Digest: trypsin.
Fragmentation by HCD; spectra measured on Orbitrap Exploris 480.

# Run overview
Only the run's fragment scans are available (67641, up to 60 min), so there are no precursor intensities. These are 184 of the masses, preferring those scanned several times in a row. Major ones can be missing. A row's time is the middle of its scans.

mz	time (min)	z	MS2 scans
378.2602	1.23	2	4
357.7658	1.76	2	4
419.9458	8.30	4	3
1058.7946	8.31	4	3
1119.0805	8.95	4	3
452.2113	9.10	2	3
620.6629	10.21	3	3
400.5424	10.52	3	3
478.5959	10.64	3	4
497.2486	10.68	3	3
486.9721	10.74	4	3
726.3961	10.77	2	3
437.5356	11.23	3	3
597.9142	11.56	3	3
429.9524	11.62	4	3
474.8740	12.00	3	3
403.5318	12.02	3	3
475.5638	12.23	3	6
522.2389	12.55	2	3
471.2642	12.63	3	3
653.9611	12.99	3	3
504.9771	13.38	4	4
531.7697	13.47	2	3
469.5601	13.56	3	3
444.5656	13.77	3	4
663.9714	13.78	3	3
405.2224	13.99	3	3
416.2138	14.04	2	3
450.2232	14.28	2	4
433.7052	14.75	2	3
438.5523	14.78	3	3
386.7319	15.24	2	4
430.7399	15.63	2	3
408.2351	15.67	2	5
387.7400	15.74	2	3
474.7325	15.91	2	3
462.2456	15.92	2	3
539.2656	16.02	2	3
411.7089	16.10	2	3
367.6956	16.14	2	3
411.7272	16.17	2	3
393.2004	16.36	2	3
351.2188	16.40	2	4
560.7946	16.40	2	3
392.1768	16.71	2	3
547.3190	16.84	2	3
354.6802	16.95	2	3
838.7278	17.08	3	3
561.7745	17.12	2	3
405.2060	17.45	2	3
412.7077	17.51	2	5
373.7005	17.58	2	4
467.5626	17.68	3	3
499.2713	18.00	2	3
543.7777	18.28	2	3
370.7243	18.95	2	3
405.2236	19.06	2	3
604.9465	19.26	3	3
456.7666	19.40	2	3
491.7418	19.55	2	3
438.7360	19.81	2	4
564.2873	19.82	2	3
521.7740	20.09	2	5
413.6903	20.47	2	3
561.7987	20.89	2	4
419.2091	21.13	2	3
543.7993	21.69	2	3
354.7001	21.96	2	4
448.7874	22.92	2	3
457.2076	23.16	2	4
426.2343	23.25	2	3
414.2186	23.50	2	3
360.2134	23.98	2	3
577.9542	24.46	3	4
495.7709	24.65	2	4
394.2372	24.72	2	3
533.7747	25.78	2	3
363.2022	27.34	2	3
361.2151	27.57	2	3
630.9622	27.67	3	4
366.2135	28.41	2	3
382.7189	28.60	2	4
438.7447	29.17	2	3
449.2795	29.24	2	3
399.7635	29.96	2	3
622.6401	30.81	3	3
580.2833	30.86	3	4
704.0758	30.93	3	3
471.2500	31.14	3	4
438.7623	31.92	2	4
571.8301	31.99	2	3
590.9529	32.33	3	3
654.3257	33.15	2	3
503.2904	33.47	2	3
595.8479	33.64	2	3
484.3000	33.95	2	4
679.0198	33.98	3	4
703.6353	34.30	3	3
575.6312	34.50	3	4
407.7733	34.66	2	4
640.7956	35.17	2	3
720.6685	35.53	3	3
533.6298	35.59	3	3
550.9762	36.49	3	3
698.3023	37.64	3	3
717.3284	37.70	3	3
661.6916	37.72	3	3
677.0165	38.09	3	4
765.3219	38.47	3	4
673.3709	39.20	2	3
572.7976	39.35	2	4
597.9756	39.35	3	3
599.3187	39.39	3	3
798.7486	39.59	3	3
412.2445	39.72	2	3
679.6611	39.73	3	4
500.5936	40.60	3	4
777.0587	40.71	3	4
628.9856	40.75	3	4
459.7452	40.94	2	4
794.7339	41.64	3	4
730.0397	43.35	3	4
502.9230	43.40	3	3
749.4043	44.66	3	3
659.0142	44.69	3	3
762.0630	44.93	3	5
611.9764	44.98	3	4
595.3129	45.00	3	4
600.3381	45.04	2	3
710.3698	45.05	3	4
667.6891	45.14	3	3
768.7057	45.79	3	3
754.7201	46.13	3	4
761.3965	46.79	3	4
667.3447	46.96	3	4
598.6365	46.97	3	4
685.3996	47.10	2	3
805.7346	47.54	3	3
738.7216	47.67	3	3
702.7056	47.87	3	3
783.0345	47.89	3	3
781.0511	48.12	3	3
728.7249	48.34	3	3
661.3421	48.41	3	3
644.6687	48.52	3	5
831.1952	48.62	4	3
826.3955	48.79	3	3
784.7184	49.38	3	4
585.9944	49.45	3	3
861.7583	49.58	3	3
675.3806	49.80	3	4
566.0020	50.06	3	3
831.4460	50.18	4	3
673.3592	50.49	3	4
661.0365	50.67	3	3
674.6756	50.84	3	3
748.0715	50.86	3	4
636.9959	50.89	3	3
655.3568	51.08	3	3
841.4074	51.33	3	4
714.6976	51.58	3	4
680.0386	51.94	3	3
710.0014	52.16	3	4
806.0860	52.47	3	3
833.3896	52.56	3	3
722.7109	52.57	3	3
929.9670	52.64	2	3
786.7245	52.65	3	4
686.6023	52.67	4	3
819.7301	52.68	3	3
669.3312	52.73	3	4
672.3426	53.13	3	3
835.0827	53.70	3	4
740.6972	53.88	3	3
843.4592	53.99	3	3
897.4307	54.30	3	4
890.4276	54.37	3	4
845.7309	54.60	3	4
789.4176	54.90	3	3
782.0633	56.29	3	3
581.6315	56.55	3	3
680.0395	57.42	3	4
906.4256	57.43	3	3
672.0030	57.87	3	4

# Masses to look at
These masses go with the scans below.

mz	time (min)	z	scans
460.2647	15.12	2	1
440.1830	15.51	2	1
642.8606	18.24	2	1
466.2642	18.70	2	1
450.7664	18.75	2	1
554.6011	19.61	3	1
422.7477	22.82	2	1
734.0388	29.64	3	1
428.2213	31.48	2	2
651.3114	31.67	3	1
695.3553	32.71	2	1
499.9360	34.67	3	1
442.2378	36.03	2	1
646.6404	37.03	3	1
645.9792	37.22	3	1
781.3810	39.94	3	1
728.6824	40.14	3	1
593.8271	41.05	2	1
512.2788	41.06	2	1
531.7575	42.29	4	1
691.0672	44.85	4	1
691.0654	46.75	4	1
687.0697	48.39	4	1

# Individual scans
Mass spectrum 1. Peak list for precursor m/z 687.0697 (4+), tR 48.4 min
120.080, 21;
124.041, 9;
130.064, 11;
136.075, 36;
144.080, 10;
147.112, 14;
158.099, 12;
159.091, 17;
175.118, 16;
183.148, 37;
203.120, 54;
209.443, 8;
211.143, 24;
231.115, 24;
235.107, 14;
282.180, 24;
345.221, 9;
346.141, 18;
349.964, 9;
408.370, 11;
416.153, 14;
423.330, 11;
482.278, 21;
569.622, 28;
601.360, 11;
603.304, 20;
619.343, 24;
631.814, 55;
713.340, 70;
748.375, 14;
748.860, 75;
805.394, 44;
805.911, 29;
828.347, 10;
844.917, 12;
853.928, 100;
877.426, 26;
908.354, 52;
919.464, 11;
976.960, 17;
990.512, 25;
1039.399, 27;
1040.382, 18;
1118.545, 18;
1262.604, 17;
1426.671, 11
What each peak is: 175.12: y1, 345.22: y3, 482.28: y4, 619.34: y5, 748.38: y6, 877.43: y7, 990.51: y8, 1118.55: y9, 603.30: y10++, 1262.60: y11, 631.81: y11++, 713.34: y12++, 748.86: y13++, 805.39: y14++, 853.93: y15++, 569.62: y15+++, 919.46: y16++, 976.96: y17++, 231.12: b2, 346.14: b3, 908.35: b8, 1039.40: b9, 844.92: y15-H2O++, 203.12: a2, 183.15: int PL-CO, 211.14: int PL, 235.11: int AY, 282.18: int PLA, 416.15: int GGWD, 120.08: Imm-F, 136.08: Imm-Y, 159.09: Imm-W
Leading candidate: MVDFGGWDMPLAYGSQLEEHHAVR
Confidence: 99%

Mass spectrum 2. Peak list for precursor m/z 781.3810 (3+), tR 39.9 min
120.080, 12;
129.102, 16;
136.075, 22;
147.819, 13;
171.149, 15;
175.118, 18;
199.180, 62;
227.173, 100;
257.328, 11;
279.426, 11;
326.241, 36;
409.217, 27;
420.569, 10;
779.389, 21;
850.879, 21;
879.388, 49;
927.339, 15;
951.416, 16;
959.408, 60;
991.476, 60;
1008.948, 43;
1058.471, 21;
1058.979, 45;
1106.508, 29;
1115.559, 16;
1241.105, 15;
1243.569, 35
What each peak is: 175.12: y1, 409.22: y3, 779.39: y7, 991.48: y9, 1106.51: y10, 1243.57: y11, 850.88: y15++, 879.39: y16++, 959.41: y17++, 1008.95: y18++, 1058.47: y19++, 227.17: b2, 326.24: b3, 199.18: a2, 136.08: Imm-Y, 1058.98: y19++ isotope
Leading candidate: LLVVC[Carbamidomethyl]GPC[Carbamidomethyl]SIHDPDAALDYAR
Confidence: 99%

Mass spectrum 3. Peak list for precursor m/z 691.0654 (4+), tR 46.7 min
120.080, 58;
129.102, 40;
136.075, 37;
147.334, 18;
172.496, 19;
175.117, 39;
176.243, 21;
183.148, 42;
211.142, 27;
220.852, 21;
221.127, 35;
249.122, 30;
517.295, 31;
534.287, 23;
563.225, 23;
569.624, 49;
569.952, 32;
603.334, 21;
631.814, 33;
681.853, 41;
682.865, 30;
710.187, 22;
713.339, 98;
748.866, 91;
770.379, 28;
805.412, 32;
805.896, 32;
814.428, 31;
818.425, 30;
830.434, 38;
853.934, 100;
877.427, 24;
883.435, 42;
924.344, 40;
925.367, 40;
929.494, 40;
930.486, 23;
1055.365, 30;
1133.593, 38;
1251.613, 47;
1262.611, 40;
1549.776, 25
Compared with scan 1, the neutral mass is about 15.98 Da heavier. The peaks in common include that scan's y7, y11, y11++, y12++, y13++, y14++, y15++ and y15+++. Shifted by that mass: scan 1's b8 to 924.34.
What each peak is: 175.12: y1, 877.43: y7, 1262.61: y11, 631.81: y11++, 713.34: y12++, 748.87: y13++, 805.41: y14++, 853.93: y15++, 569.62: y15+++, 924.34: b8, 183.15: int PL-CO, 211.14: int PL, 120.08: Imm-F, 136.08: Imm-Y
Leading candidate: M[Oxidation]VDFGGWDMPLAYGSQLEEHHAVR
Confidence: 55%
Runners-up: MVDFGGWDM[Oxidation]PLAYGSQLEEHHAVR, 35%
Same sequence; the site is what is uncertain.

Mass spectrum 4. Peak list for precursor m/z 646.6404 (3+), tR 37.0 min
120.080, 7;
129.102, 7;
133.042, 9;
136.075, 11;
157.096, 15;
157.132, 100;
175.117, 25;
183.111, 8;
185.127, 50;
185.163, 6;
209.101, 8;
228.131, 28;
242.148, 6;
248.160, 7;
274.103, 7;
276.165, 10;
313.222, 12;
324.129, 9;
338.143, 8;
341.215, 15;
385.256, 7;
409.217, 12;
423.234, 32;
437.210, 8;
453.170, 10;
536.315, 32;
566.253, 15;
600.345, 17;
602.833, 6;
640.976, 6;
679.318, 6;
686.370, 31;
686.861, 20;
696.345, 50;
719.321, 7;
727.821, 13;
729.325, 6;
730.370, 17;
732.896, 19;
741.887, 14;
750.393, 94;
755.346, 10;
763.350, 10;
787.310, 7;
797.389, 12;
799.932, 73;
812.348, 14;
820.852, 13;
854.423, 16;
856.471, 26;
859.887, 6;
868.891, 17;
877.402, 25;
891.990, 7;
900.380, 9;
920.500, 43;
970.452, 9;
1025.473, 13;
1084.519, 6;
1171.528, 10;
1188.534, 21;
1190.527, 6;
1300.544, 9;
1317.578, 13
What each peak is: 175.12: y1, 276.17: y2, 423.23: y3, 536.32: y4, 696.35: y5, 797.39: y6, 854.42: y7, 1025.47: y9, 1188.53: y10, 1317.58: y11, 727.82: y12++, 763.35: y13++, 820.85: y14++, 877.40: y15++, 185.13: b2, 970.45: b9, 1084.52: b10, 679.32: y5-NH3, 1171.53: y10-NH3, 1300.54: y11-NH3, 719.32: y12-NH3++, 812.35: y14-NH3++, 868.89: y15-NH3++, 157.13: a2, 640.98: precursor-NH3+++, 209.10: int AH, 324.13: int DAH, 338.14: int AHE, 437.21: int IDAH, 453.17: int DAHE, 120.08: Imm-F, 133.04: Imm-C(cam), 136.08: Imm-Y
Leading candidate: ALIDAHEYGNGTC[Carbamidomethyl]LFTR
Confidence: 99%

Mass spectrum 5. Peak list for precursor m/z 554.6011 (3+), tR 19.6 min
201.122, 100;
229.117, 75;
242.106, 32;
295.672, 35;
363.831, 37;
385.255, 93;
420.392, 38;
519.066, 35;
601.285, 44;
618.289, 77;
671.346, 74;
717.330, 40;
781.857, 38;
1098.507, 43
What each peak is: 385.26: y3, 671.35: y7, 1098.51: y12, 618.29: y13++, 781.86: y16++, 229.12: b2, 201.12: a2
Leading candidate: VETPHGPDGTGGGDPIR
Confidence: 90%

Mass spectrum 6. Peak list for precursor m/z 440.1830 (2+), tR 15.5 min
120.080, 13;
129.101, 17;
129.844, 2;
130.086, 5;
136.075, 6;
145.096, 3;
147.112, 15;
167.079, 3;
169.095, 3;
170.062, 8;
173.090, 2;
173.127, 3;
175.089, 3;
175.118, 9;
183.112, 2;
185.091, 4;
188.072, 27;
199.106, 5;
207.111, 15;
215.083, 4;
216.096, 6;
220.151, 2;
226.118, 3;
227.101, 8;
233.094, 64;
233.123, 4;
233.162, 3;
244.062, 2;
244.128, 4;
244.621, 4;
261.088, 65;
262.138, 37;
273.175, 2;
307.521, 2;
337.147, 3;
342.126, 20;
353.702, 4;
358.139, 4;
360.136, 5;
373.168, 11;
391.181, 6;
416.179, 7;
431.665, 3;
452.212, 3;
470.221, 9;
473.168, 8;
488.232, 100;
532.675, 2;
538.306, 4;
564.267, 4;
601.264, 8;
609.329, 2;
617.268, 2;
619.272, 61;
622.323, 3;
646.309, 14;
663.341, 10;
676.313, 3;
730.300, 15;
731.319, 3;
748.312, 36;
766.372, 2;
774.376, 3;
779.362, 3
What each peak is: 147.11: y1, 262.14: y2, 391.18: y3, 488.23: y4, 244.62: y4++, 619.27: y5, 748.31: y6, 261.09: b2, 129.10: y1-H2O, 130.09: y1-NH3, 244.13: y2-H2O, 373.17: y3-H2O, 470.22: y4-H2O, 601.26: y5-H2O, 730.30: y6-H2O, 233.09: a2, 431.67: precursor-NH3++, 199.11: int PE-CO, 227.10: int PE, 342.13: int PED, 358.14: int EMP, 473.17: int MPED
Leading candidate: MEMPEDK
Confidence: 99%

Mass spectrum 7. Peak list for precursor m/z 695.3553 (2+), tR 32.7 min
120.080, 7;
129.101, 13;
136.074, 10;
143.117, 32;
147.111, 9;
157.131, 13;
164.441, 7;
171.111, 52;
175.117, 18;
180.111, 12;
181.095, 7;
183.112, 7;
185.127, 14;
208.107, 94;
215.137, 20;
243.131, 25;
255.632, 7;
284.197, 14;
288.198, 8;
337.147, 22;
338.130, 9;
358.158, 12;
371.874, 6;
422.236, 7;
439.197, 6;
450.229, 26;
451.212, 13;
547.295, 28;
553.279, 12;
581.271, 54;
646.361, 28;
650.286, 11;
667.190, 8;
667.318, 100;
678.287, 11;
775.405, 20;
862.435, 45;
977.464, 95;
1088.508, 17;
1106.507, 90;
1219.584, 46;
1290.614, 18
What each peak is: 175.12: y1, 288.20: y2, 547.30: y4, 646.36: y5, 775.41: y6, 862.44: y7, 977.46: y8, 1106.51: y9, 1219.58: y10, 1290.61: y11, 171.11: b2, 284.20: b3, 1088.51: y9-H2O, 143.12: a2, 157.13: int AL-CO, 185.13: int AL, 215.14: int LE-CO, 243.13: int LE, 358.16: int LED
Leading candidate: VALEDSEVC[Carbamidomethyl]VIR
Confidence: 99%

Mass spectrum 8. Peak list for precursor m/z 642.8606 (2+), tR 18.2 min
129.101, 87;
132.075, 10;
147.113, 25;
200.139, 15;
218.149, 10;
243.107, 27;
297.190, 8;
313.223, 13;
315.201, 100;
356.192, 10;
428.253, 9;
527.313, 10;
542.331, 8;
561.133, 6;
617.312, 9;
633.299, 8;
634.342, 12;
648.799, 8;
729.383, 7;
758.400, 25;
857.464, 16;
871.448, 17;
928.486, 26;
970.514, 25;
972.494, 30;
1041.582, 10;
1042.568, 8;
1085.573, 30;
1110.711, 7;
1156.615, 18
What each peak is: 147.11: y1, 218.15: y2, 315.20: y3, 542.33: y5, 758.40: y7, 857.46: y8, 972.49: y9, 1085.57: y10, 1156.62: y11, 200.14: b2, 313.22: b3, 428.25: b4, 527.31: b5, 871.45: b8, 970.51: b9, 129.10: y1-H2O, 297.19: y3-H2O, 634.34: precursor-NH3++
Leading candidate: KAIDVSEQVPAK
Confidence: 99%

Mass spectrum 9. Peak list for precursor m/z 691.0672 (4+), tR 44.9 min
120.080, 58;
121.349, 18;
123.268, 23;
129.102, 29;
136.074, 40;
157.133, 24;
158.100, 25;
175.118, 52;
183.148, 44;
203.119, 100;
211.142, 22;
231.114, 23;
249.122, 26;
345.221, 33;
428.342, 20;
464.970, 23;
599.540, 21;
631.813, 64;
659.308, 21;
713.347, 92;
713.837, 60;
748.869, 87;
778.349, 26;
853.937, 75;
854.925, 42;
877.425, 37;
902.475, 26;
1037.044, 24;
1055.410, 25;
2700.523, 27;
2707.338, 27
Against scan 1, the neutral mass is about 15.99 Da heavier. Shared peaks include scan 1's b2, y1, y3, y7, y11++, y12++, y13++ and y15++. Shifted by that mass: that scan's b9 to 1055.41.
What each peak is: 175.12: y1, 345.22: y3, 877.43: y7, 631.81: y11++, 713.35: y12++, 748.87: y13++, 853.94: y15++, 231.11: b2, 1055.41: b9, 203.12: a2, 183.15: int PL-CO, 211.14: int PL, 120.08: Imm-F, 136.07: Imm-Y
Leading candidate: MVDFGGWDM[Oxidation]PLAYGSQLEEHHAVR
Confidence: 85%
Runners-up: M[Oxidation]VDFGGWDMPLAYGSQLEEHHAVR, 5%
Same sequence; the site is what is uncertain.

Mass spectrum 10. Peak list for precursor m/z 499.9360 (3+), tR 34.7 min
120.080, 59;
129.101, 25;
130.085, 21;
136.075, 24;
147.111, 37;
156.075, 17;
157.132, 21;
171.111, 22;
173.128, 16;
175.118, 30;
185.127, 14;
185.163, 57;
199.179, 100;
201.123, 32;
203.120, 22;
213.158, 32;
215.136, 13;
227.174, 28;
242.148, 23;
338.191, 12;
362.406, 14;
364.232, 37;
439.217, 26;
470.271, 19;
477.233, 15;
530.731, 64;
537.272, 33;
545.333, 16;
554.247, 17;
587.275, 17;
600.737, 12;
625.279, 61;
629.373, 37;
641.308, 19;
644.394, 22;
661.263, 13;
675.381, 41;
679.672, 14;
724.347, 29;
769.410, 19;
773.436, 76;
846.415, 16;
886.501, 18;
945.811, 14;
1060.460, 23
What each peak is: 147.11: y1, 439.22: y3, 554.25: y4, 625.28: y5, 724.35: y6, 227.17: b2, 364.23: b3, 675.38: b6, 338.19: b6++, 129.10: y1-H2O, 130.09: y1-NH3, 199.18: a2, 136.08: Imm-Y
Leading candidate: LLHPVDVVADYEK
Confidence: 99%

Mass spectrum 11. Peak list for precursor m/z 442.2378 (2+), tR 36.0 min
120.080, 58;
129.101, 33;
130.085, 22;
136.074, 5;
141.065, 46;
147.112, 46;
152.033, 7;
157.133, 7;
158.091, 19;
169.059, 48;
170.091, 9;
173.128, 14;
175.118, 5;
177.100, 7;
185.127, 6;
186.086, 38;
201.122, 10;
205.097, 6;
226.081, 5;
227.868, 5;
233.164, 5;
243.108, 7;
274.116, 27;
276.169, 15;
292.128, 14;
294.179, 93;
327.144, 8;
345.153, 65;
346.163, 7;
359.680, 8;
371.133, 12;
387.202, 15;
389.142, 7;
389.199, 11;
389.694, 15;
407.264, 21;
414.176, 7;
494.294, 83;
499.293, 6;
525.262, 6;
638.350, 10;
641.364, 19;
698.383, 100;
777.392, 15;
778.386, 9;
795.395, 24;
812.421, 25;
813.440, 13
What each peak is: 147.11: y1, 294.18: y2, 407.26: y3, 494.29: y4, 641.36: y5, 698.38: y6, 812.42: y7, 186.09: b2, 243.11: b3, 129.10: y1-H2O, 130.09: y1-NH3, 276.17: y2-H2O, 795.40: y7-NH3, 169.06: b2-NH3, 226.08: b3-NH3, 158.09: a2, 173.13: int SI-CO, 177.10: int GF-CO, 201.12: int SI, 205.10: int GF, 274.12: int GFS-H2O, 292.13: int GFS, 120.08: Imm-F
Leading candidate: ANGFSIFK
Confidence: 99%

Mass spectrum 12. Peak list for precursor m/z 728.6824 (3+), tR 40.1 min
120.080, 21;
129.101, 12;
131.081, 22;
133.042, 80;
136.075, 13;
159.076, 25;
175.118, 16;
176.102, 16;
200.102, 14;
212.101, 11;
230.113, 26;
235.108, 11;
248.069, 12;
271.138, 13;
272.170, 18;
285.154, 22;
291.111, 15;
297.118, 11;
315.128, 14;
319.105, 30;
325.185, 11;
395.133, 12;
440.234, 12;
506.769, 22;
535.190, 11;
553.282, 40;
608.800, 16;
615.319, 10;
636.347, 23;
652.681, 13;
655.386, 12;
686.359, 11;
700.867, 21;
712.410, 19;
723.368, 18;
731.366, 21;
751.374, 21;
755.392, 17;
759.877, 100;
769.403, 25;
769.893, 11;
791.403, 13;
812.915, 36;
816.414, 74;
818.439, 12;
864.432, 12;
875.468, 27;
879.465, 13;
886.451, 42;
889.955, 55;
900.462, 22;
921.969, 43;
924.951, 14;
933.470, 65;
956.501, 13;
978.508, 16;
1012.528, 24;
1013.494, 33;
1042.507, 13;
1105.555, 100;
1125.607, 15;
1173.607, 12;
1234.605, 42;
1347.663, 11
What each peak is: 175.12: y1, 636.35: y5, 751.37: y6, 879.47: y7, 440.23: y7++, 1105.56: y9, 553.28: y9++, 1234.61: y10, 731.37: y12++, 759.88: y13++, 816.41: y14++, 889.96: y15++, 933.47: y16++, 1013.49: y17++, 159.08: b2, 319.11: b3, 608.80: y10-H2O++, 924.95: y16-NH3++, 535.19: b5-H2O, 131.08: a2, 291.11: a3, 235.11: int SF, 248.07: int C[Carbamidomethyl]S, 285.15: int LGN, 395.13: int C[Carbamidomethyl]SF, 120.08: Imm-F, 133.04: Imm-C(cam)
Leading candidate: TGC[Carbamidomethyl]SFLGNIEPEKDFSVQR
Confidence: 99%
Probable second peptide in the scan: GATLAFSHGFAIHYNQVVPR, charge 3, m/z 729.05; its peaks: 230.11: b3, 272.17: y2, 712.41: y6, 875.47: y7, 1012.53: y8, 1125.61: y9, 1173.61: b12

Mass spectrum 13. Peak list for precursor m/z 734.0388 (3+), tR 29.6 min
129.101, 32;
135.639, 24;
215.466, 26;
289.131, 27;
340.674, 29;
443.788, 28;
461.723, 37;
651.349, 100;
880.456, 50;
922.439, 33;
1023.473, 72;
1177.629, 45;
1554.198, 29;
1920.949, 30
What each peak is: 651.35: y5, 880.46: y7, 1177.63: y10, 922.44: b8, 461.72: b8++, 1023.47: b9, 129.10: y1-H2O
Leading candidate: KLGHNEQDTPSLTQPLMYK
Confidence: 60%

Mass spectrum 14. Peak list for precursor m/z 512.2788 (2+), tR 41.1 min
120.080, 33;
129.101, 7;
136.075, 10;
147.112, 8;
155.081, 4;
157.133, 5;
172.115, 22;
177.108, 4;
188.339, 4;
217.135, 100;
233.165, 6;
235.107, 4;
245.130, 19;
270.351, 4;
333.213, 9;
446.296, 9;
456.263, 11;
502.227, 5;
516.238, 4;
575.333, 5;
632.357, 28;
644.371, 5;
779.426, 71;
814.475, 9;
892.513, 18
What each peak is: 147.11: y1, 333.21: y3, 446.30: y4, 575.33: y5, 632.36: y6, 779.43: y7, 892.51: y8, 245.13: b2, 129.10: y1-H2O, 217.14: a2, 120.08: Imm-F
Leading candidate: MLFGELSVK
Confidence: 99%

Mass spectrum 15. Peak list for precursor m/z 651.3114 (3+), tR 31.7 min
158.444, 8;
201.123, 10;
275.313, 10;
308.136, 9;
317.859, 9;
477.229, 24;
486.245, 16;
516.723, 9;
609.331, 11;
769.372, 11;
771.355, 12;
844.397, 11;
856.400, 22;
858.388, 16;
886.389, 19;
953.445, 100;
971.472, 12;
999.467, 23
What each peak is: 609.33: y5, 769.37: y6, 856.40: y7, 953.45: y8, 477.23: y8++, 201.12: b2, 886.39: b9, 999.47: b10, 486.25: b5-H2O, 858.39: a9, 971.47: a10
Leading candidate: ISVM[Oxidation]GHGMGIPSC[Carbamidomethyl]SIYAR
Confidence: 55%
Runners-up: ISVMGHGM[Oxidation]GIPSC[Carbamidomethyl]SIYAR, 35%
Same sequence; the site is what is uncertain.

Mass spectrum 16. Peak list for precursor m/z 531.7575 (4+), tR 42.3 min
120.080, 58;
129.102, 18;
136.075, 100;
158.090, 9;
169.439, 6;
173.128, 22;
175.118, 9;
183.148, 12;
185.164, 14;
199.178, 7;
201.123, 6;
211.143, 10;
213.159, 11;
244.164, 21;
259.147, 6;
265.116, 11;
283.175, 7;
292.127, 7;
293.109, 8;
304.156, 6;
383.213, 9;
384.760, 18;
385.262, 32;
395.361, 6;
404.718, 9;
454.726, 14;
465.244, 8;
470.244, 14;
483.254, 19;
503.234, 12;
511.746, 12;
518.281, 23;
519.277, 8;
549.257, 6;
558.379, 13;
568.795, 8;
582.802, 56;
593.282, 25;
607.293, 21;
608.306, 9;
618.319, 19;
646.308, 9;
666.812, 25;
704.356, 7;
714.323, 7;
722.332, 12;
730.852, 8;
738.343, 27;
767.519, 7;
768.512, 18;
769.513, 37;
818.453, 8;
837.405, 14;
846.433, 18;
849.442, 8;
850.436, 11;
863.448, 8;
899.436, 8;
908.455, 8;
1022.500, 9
What each peak is: 175.12: y1, 383.21: y3, 470.24: y4, 607.29: y5, 304.16: y5++, 738.34: y6, 837.41: y7, 908.46: y8, 454.73: y8++, 1022.50: y9, 511.75: y9++, 593.28: y10++, 666.81: y11++, 730.85: y12++, 158.09: y1-NH3, 503.23: y9-NH3++, 722.33: y12-NH3++, 483.25: b6-H2O, 646.31: b7-H2O, 173.13: int TV-CO, 201.12: int TV, 292.13: int YQ, 120.08: Imm-F, 136.08: Imm-Y
Leading candidate: AGTVTAYQFYNAVMHSHAR
Confidence: 99%

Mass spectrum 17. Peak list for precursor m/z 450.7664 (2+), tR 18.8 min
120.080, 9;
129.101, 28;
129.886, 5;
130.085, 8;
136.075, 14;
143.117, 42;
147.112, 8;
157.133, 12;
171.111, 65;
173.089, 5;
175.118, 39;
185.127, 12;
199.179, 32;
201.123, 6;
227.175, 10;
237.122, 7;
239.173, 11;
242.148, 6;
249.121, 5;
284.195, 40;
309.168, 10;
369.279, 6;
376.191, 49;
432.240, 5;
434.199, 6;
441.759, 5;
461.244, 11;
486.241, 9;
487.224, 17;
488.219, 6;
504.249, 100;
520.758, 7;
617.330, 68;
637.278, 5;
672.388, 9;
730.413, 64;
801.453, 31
What each peak is: 175.12: y1, 376.19: y4, 504.25: y5, 617.33: y6, 309.17: y6++, 730.41: y7, 801.45: y8, 171.11: b2, 284.20: b3, 486.24: y5-H2O, 487.22: y5-NH3, 143.12: a2, 441.76: precursor-H2O++, 157.13: int AL-CO, 185.13: int AL, 199.18: int LI-CO, 227.18: int LI, 242.15: int IQ
Leading candidate: VALIQGGSR
Confidence: 99%

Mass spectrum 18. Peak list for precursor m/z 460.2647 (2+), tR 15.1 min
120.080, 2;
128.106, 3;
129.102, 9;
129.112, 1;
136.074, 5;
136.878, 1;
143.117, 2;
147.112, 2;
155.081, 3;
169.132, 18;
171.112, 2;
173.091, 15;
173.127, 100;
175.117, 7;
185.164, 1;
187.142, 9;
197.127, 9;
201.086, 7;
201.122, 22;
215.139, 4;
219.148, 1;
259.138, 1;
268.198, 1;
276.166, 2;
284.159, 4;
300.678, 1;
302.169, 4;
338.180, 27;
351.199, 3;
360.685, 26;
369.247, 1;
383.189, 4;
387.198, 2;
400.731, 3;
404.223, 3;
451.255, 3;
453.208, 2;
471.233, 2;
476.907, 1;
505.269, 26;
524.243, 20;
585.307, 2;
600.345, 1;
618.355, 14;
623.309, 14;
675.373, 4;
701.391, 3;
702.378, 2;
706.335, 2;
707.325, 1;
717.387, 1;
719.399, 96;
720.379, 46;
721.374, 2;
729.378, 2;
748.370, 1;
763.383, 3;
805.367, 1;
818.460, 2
What each peak is: 175.12: y1, 276.17: y2, 404.22: y3, 505.27: y4, 618.36: y5, 719.40: y6, 818.46: y7, 201.12: b2, 302.17: b3, 259.14: y2-NH3, 387.20: y3-NH3, 600.35: y5-H2O, 300.68: y5-H2O++, 701.39: y6-H2O, 702.38: y6-NH3, 351.20: y6-H2O++, 400.73: y7-H2O++, 284.16: b3-H2O, 173.13: a2, 451.26: precursor-H2O++, 187.14: int TL-CO, 197.13: int TL-H2O, 215.14: int TL, 129.11: Imm-R
Leading candidate: TVTLTQTR
Confidence: 99%

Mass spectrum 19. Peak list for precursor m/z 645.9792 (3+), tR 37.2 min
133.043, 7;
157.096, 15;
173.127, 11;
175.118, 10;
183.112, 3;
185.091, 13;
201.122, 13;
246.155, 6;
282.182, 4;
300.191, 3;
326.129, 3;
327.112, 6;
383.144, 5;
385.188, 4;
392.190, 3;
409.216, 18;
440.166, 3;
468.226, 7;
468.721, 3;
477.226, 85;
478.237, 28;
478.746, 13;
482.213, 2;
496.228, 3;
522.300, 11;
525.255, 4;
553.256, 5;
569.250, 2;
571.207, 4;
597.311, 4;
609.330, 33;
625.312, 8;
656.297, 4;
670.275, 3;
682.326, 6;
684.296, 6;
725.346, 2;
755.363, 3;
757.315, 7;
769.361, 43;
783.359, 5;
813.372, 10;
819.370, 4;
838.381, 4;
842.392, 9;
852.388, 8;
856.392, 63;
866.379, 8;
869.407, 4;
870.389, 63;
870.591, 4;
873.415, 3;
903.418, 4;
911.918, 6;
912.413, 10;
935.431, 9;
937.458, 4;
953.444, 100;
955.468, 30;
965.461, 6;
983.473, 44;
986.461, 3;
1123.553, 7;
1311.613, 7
What each peak is: 175.12: y1, 246.16: y2, 409.22: y3, 522.30: y4, 609.33: y5, 769.36: y6, 385.19: y6++, 856.39: y7, 953.44: y8, 477.23: y8++, 1123.55: y10, 1311.61: y12, 911.92: y17++, 201.12: b2, 300.19: b3, 625.31: b6, 682.33: b7, 813.37: b8, 870.39: b9, 983.47: b10, 392.19: y3-NH3, 838.38: y7-H2O, 935.43: y8-H2O, 468.23: y8-H2O++, 525.26: y9-NH3++, 183.11: b2-H2O, 282.18: b3-H2O, 852.39: b9-H2O, 965.46: b10-H2O, 173.13: a2, 597.31: a6, 842.39: a9, 157.10: int PS-CO, 185.09: int PS, 383.14: int MGHG, 133.04: Imm-C(cam), 912.41: y17++ isotope
Leading candidate: ISVMGHGMGIPSC[Carbamidomethyl]SIYAR
Confidence: 99%

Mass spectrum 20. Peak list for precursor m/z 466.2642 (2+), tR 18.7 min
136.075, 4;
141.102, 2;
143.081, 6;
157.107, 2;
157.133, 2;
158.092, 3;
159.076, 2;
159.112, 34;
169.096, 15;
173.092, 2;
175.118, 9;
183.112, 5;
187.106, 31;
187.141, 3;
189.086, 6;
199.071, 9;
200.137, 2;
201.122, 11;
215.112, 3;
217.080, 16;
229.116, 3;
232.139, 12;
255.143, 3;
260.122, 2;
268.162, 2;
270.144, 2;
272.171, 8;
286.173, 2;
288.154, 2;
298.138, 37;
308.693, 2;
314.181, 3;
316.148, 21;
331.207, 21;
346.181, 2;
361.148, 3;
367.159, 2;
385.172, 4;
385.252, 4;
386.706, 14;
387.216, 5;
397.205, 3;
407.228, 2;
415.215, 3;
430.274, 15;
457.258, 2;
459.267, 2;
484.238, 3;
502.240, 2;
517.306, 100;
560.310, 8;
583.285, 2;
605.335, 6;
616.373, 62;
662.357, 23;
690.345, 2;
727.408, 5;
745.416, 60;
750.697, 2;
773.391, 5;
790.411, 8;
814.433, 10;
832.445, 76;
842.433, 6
What each peak is: 175.12: y1, 232.14: y2, 331.21: y3, 430.27: y4, 517.31: y5, 616.37: y6, 308.69: y6++, 745.42: y7, 832.45: y8, 187.11: b2, 316.15: b3, 415.22: b4, 157.11: y1-H2O, 158.09: y1-NH3, 215.11: y2-NH3, 314.18: y3-NH3, 727.41: y7-H2O, 814.43: y8-H2O, 169.10: b2-H2O, 298.14: b3-H2O, 397.21: b4-H2O, 484.24: b5-H2O, 159.11: a2, 288.15: a3, 457.26: precursor-H2O++, 189.09: int SE-CO, 199.07: int SE-H2O, 201.12: int EV-CO, 217.08: int SE, 229.12: int EV, 268.16: int VSV-H2O, 286.17: int VSV
Leading candidate: VSEVSVVGR
Confidence: 99%

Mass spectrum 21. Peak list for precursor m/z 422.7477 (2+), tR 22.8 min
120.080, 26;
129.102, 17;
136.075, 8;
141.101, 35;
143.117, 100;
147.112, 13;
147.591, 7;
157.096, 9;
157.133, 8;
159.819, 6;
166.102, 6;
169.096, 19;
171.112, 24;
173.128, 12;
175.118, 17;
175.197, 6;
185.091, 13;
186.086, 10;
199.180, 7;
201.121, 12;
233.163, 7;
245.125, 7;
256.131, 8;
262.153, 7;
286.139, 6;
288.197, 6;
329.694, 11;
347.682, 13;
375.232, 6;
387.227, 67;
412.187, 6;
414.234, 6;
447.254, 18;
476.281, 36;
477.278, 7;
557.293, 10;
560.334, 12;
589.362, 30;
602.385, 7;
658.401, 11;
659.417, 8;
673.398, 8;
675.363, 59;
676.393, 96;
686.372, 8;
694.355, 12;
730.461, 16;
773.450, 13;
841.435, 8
What each peak is: 175.12: y1, 375.23: y3, 476.28: y4, 589.36: y5, 676.39: y6, 773.45: y7, 387.23: y7++, 169.10: b2, 256.13: b3, 245.13: y2-NH3, 329.69: y6-H2O++, 141.10: a2, 414.23: precursor-NH3++, 157.10: int PS-CO, 173.13: int SL-CO, 185.09: int PS, 201.12: int SL
Leading candidate: APSLTLSR
Confidence: 99%

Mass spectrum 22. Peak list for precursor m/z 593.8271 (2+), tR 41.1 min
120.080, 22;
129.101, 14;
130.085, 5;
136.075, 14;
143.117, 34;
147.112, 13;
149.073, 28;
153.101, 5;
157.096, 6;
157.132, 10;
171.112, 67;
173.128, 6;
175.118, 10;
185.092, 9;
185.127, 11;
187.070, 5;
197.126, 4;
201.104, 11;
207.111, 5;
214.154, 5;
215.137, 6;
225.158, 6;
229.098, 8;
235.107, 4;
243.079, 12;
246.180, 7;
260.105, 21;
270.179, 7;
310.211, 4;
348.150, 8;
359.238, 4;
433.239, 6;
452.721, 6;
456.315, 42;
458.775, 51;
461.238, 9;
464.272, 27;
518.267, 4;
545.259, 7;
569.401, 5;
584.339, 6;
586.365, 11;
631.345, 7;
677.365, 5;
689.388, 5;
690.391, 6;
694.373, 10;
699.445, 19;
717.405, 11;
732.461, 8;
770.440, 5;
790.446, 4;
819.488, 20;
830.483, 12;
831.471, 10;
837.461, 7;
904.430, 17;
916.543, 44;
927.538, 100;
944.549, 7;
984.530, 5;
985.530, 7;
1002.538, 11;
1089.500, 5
What each peak is: 175.12: y1, 359.24: y3, 586.37: y5, 699.45: y6, 830.48: y7, 927.54: y8, 464.27: y8++, 260.11: b2, 243.08: b2-NH3
Leading candidate: MQPMLNIALR
Confidence: 90%

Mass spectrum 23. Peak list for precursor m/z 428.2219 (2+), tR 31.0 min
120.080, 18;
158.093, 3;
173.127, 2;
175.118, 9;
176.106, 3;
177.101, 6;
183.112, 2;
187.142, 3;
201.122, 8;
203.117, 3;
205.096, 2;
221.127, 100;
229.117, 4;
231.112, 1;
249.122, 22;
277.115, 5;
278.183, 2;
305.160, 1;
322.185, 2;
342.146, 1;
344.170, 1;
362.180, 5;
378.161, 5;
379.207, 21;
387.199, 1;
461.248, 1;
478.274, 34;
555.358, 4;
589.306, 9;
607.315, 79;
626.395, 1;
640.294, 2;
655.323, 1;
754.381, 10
What each peak is: 175.12: y1, 322.19: y2, 379.21: y3, 478.27: y4, 607.32: y5, 754.38: y6, 249.12: b2, 378.16: b3, 158.09: y1-NH3, 305.16: y2-NH3, 362.18: y3-NH3, 461.25: y4-NH3, 589.31: y5-H2O, 231.11: b2-H2O, 221.13: a2, 177.10: int GF-CO, 201.12: int EV-CO, 205.10: int GF, 229.12: int EV, 277.12: int FE, 120.08: Imm-F
Leading candidate: TFEVGFR
Confidence: 99%

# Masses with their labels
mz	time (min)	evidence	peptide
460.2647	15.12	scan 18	TVTLTQTR
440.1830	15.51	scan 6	MEMPEDK
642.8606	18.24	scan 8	KAIDVSEQVPAK
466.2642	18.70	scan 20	VSEVSVVGR
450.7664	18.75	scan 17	VALIQGGSR
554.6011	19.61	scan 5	VETPHGPDGTGGGDPIR
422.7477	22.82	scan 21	APSLTLSR
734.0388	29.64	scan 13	KLGHNEQDTPSLTQPLMYK (uncertain)
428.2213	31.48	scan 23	TFEVGFR
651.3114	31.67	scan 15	ISVM[Oxidation]GHGMGIPSC[Carbamidomethyl]SIYAR (site uncertain)
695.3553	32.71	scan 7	VALEDSEVC[Carbamidomethyl]VIR
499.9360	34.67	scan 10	LLHPVDVVADYEK
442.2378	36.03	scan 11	ANGFSIFK
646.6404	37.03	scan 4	ALIDAHEYGNGTC[Carbamidomethyl]LFTR
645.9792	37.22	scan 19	ISVMGHGMGIPSC[Carbamidomethyl]SIYAR
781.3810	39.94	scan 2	LLVVC[Carbamidomethyl]GPC[Carbamidomethyl]SIHDPDAALDYAR
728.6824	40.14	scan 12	TGC[Carbamidomethyl]SFLGNIEPEKDFSVQR
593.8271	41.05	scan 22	MQPMLNIALR
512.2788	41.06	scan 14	MLFGELSVK
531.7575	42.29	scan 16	AGTVTAYQFYNAVMHSHAR
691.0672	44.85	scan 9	MVDFGGWDM[Oxidation]PLAYGSQLEEHHAVR (site uncertain)
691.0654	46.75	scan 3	M[Oxidation]VDFGGWDMPLAYGSQLEEHHAVR (site uncertain)
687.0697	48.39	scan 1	MVDFGGWDMPLAYGSQLEEHHAVR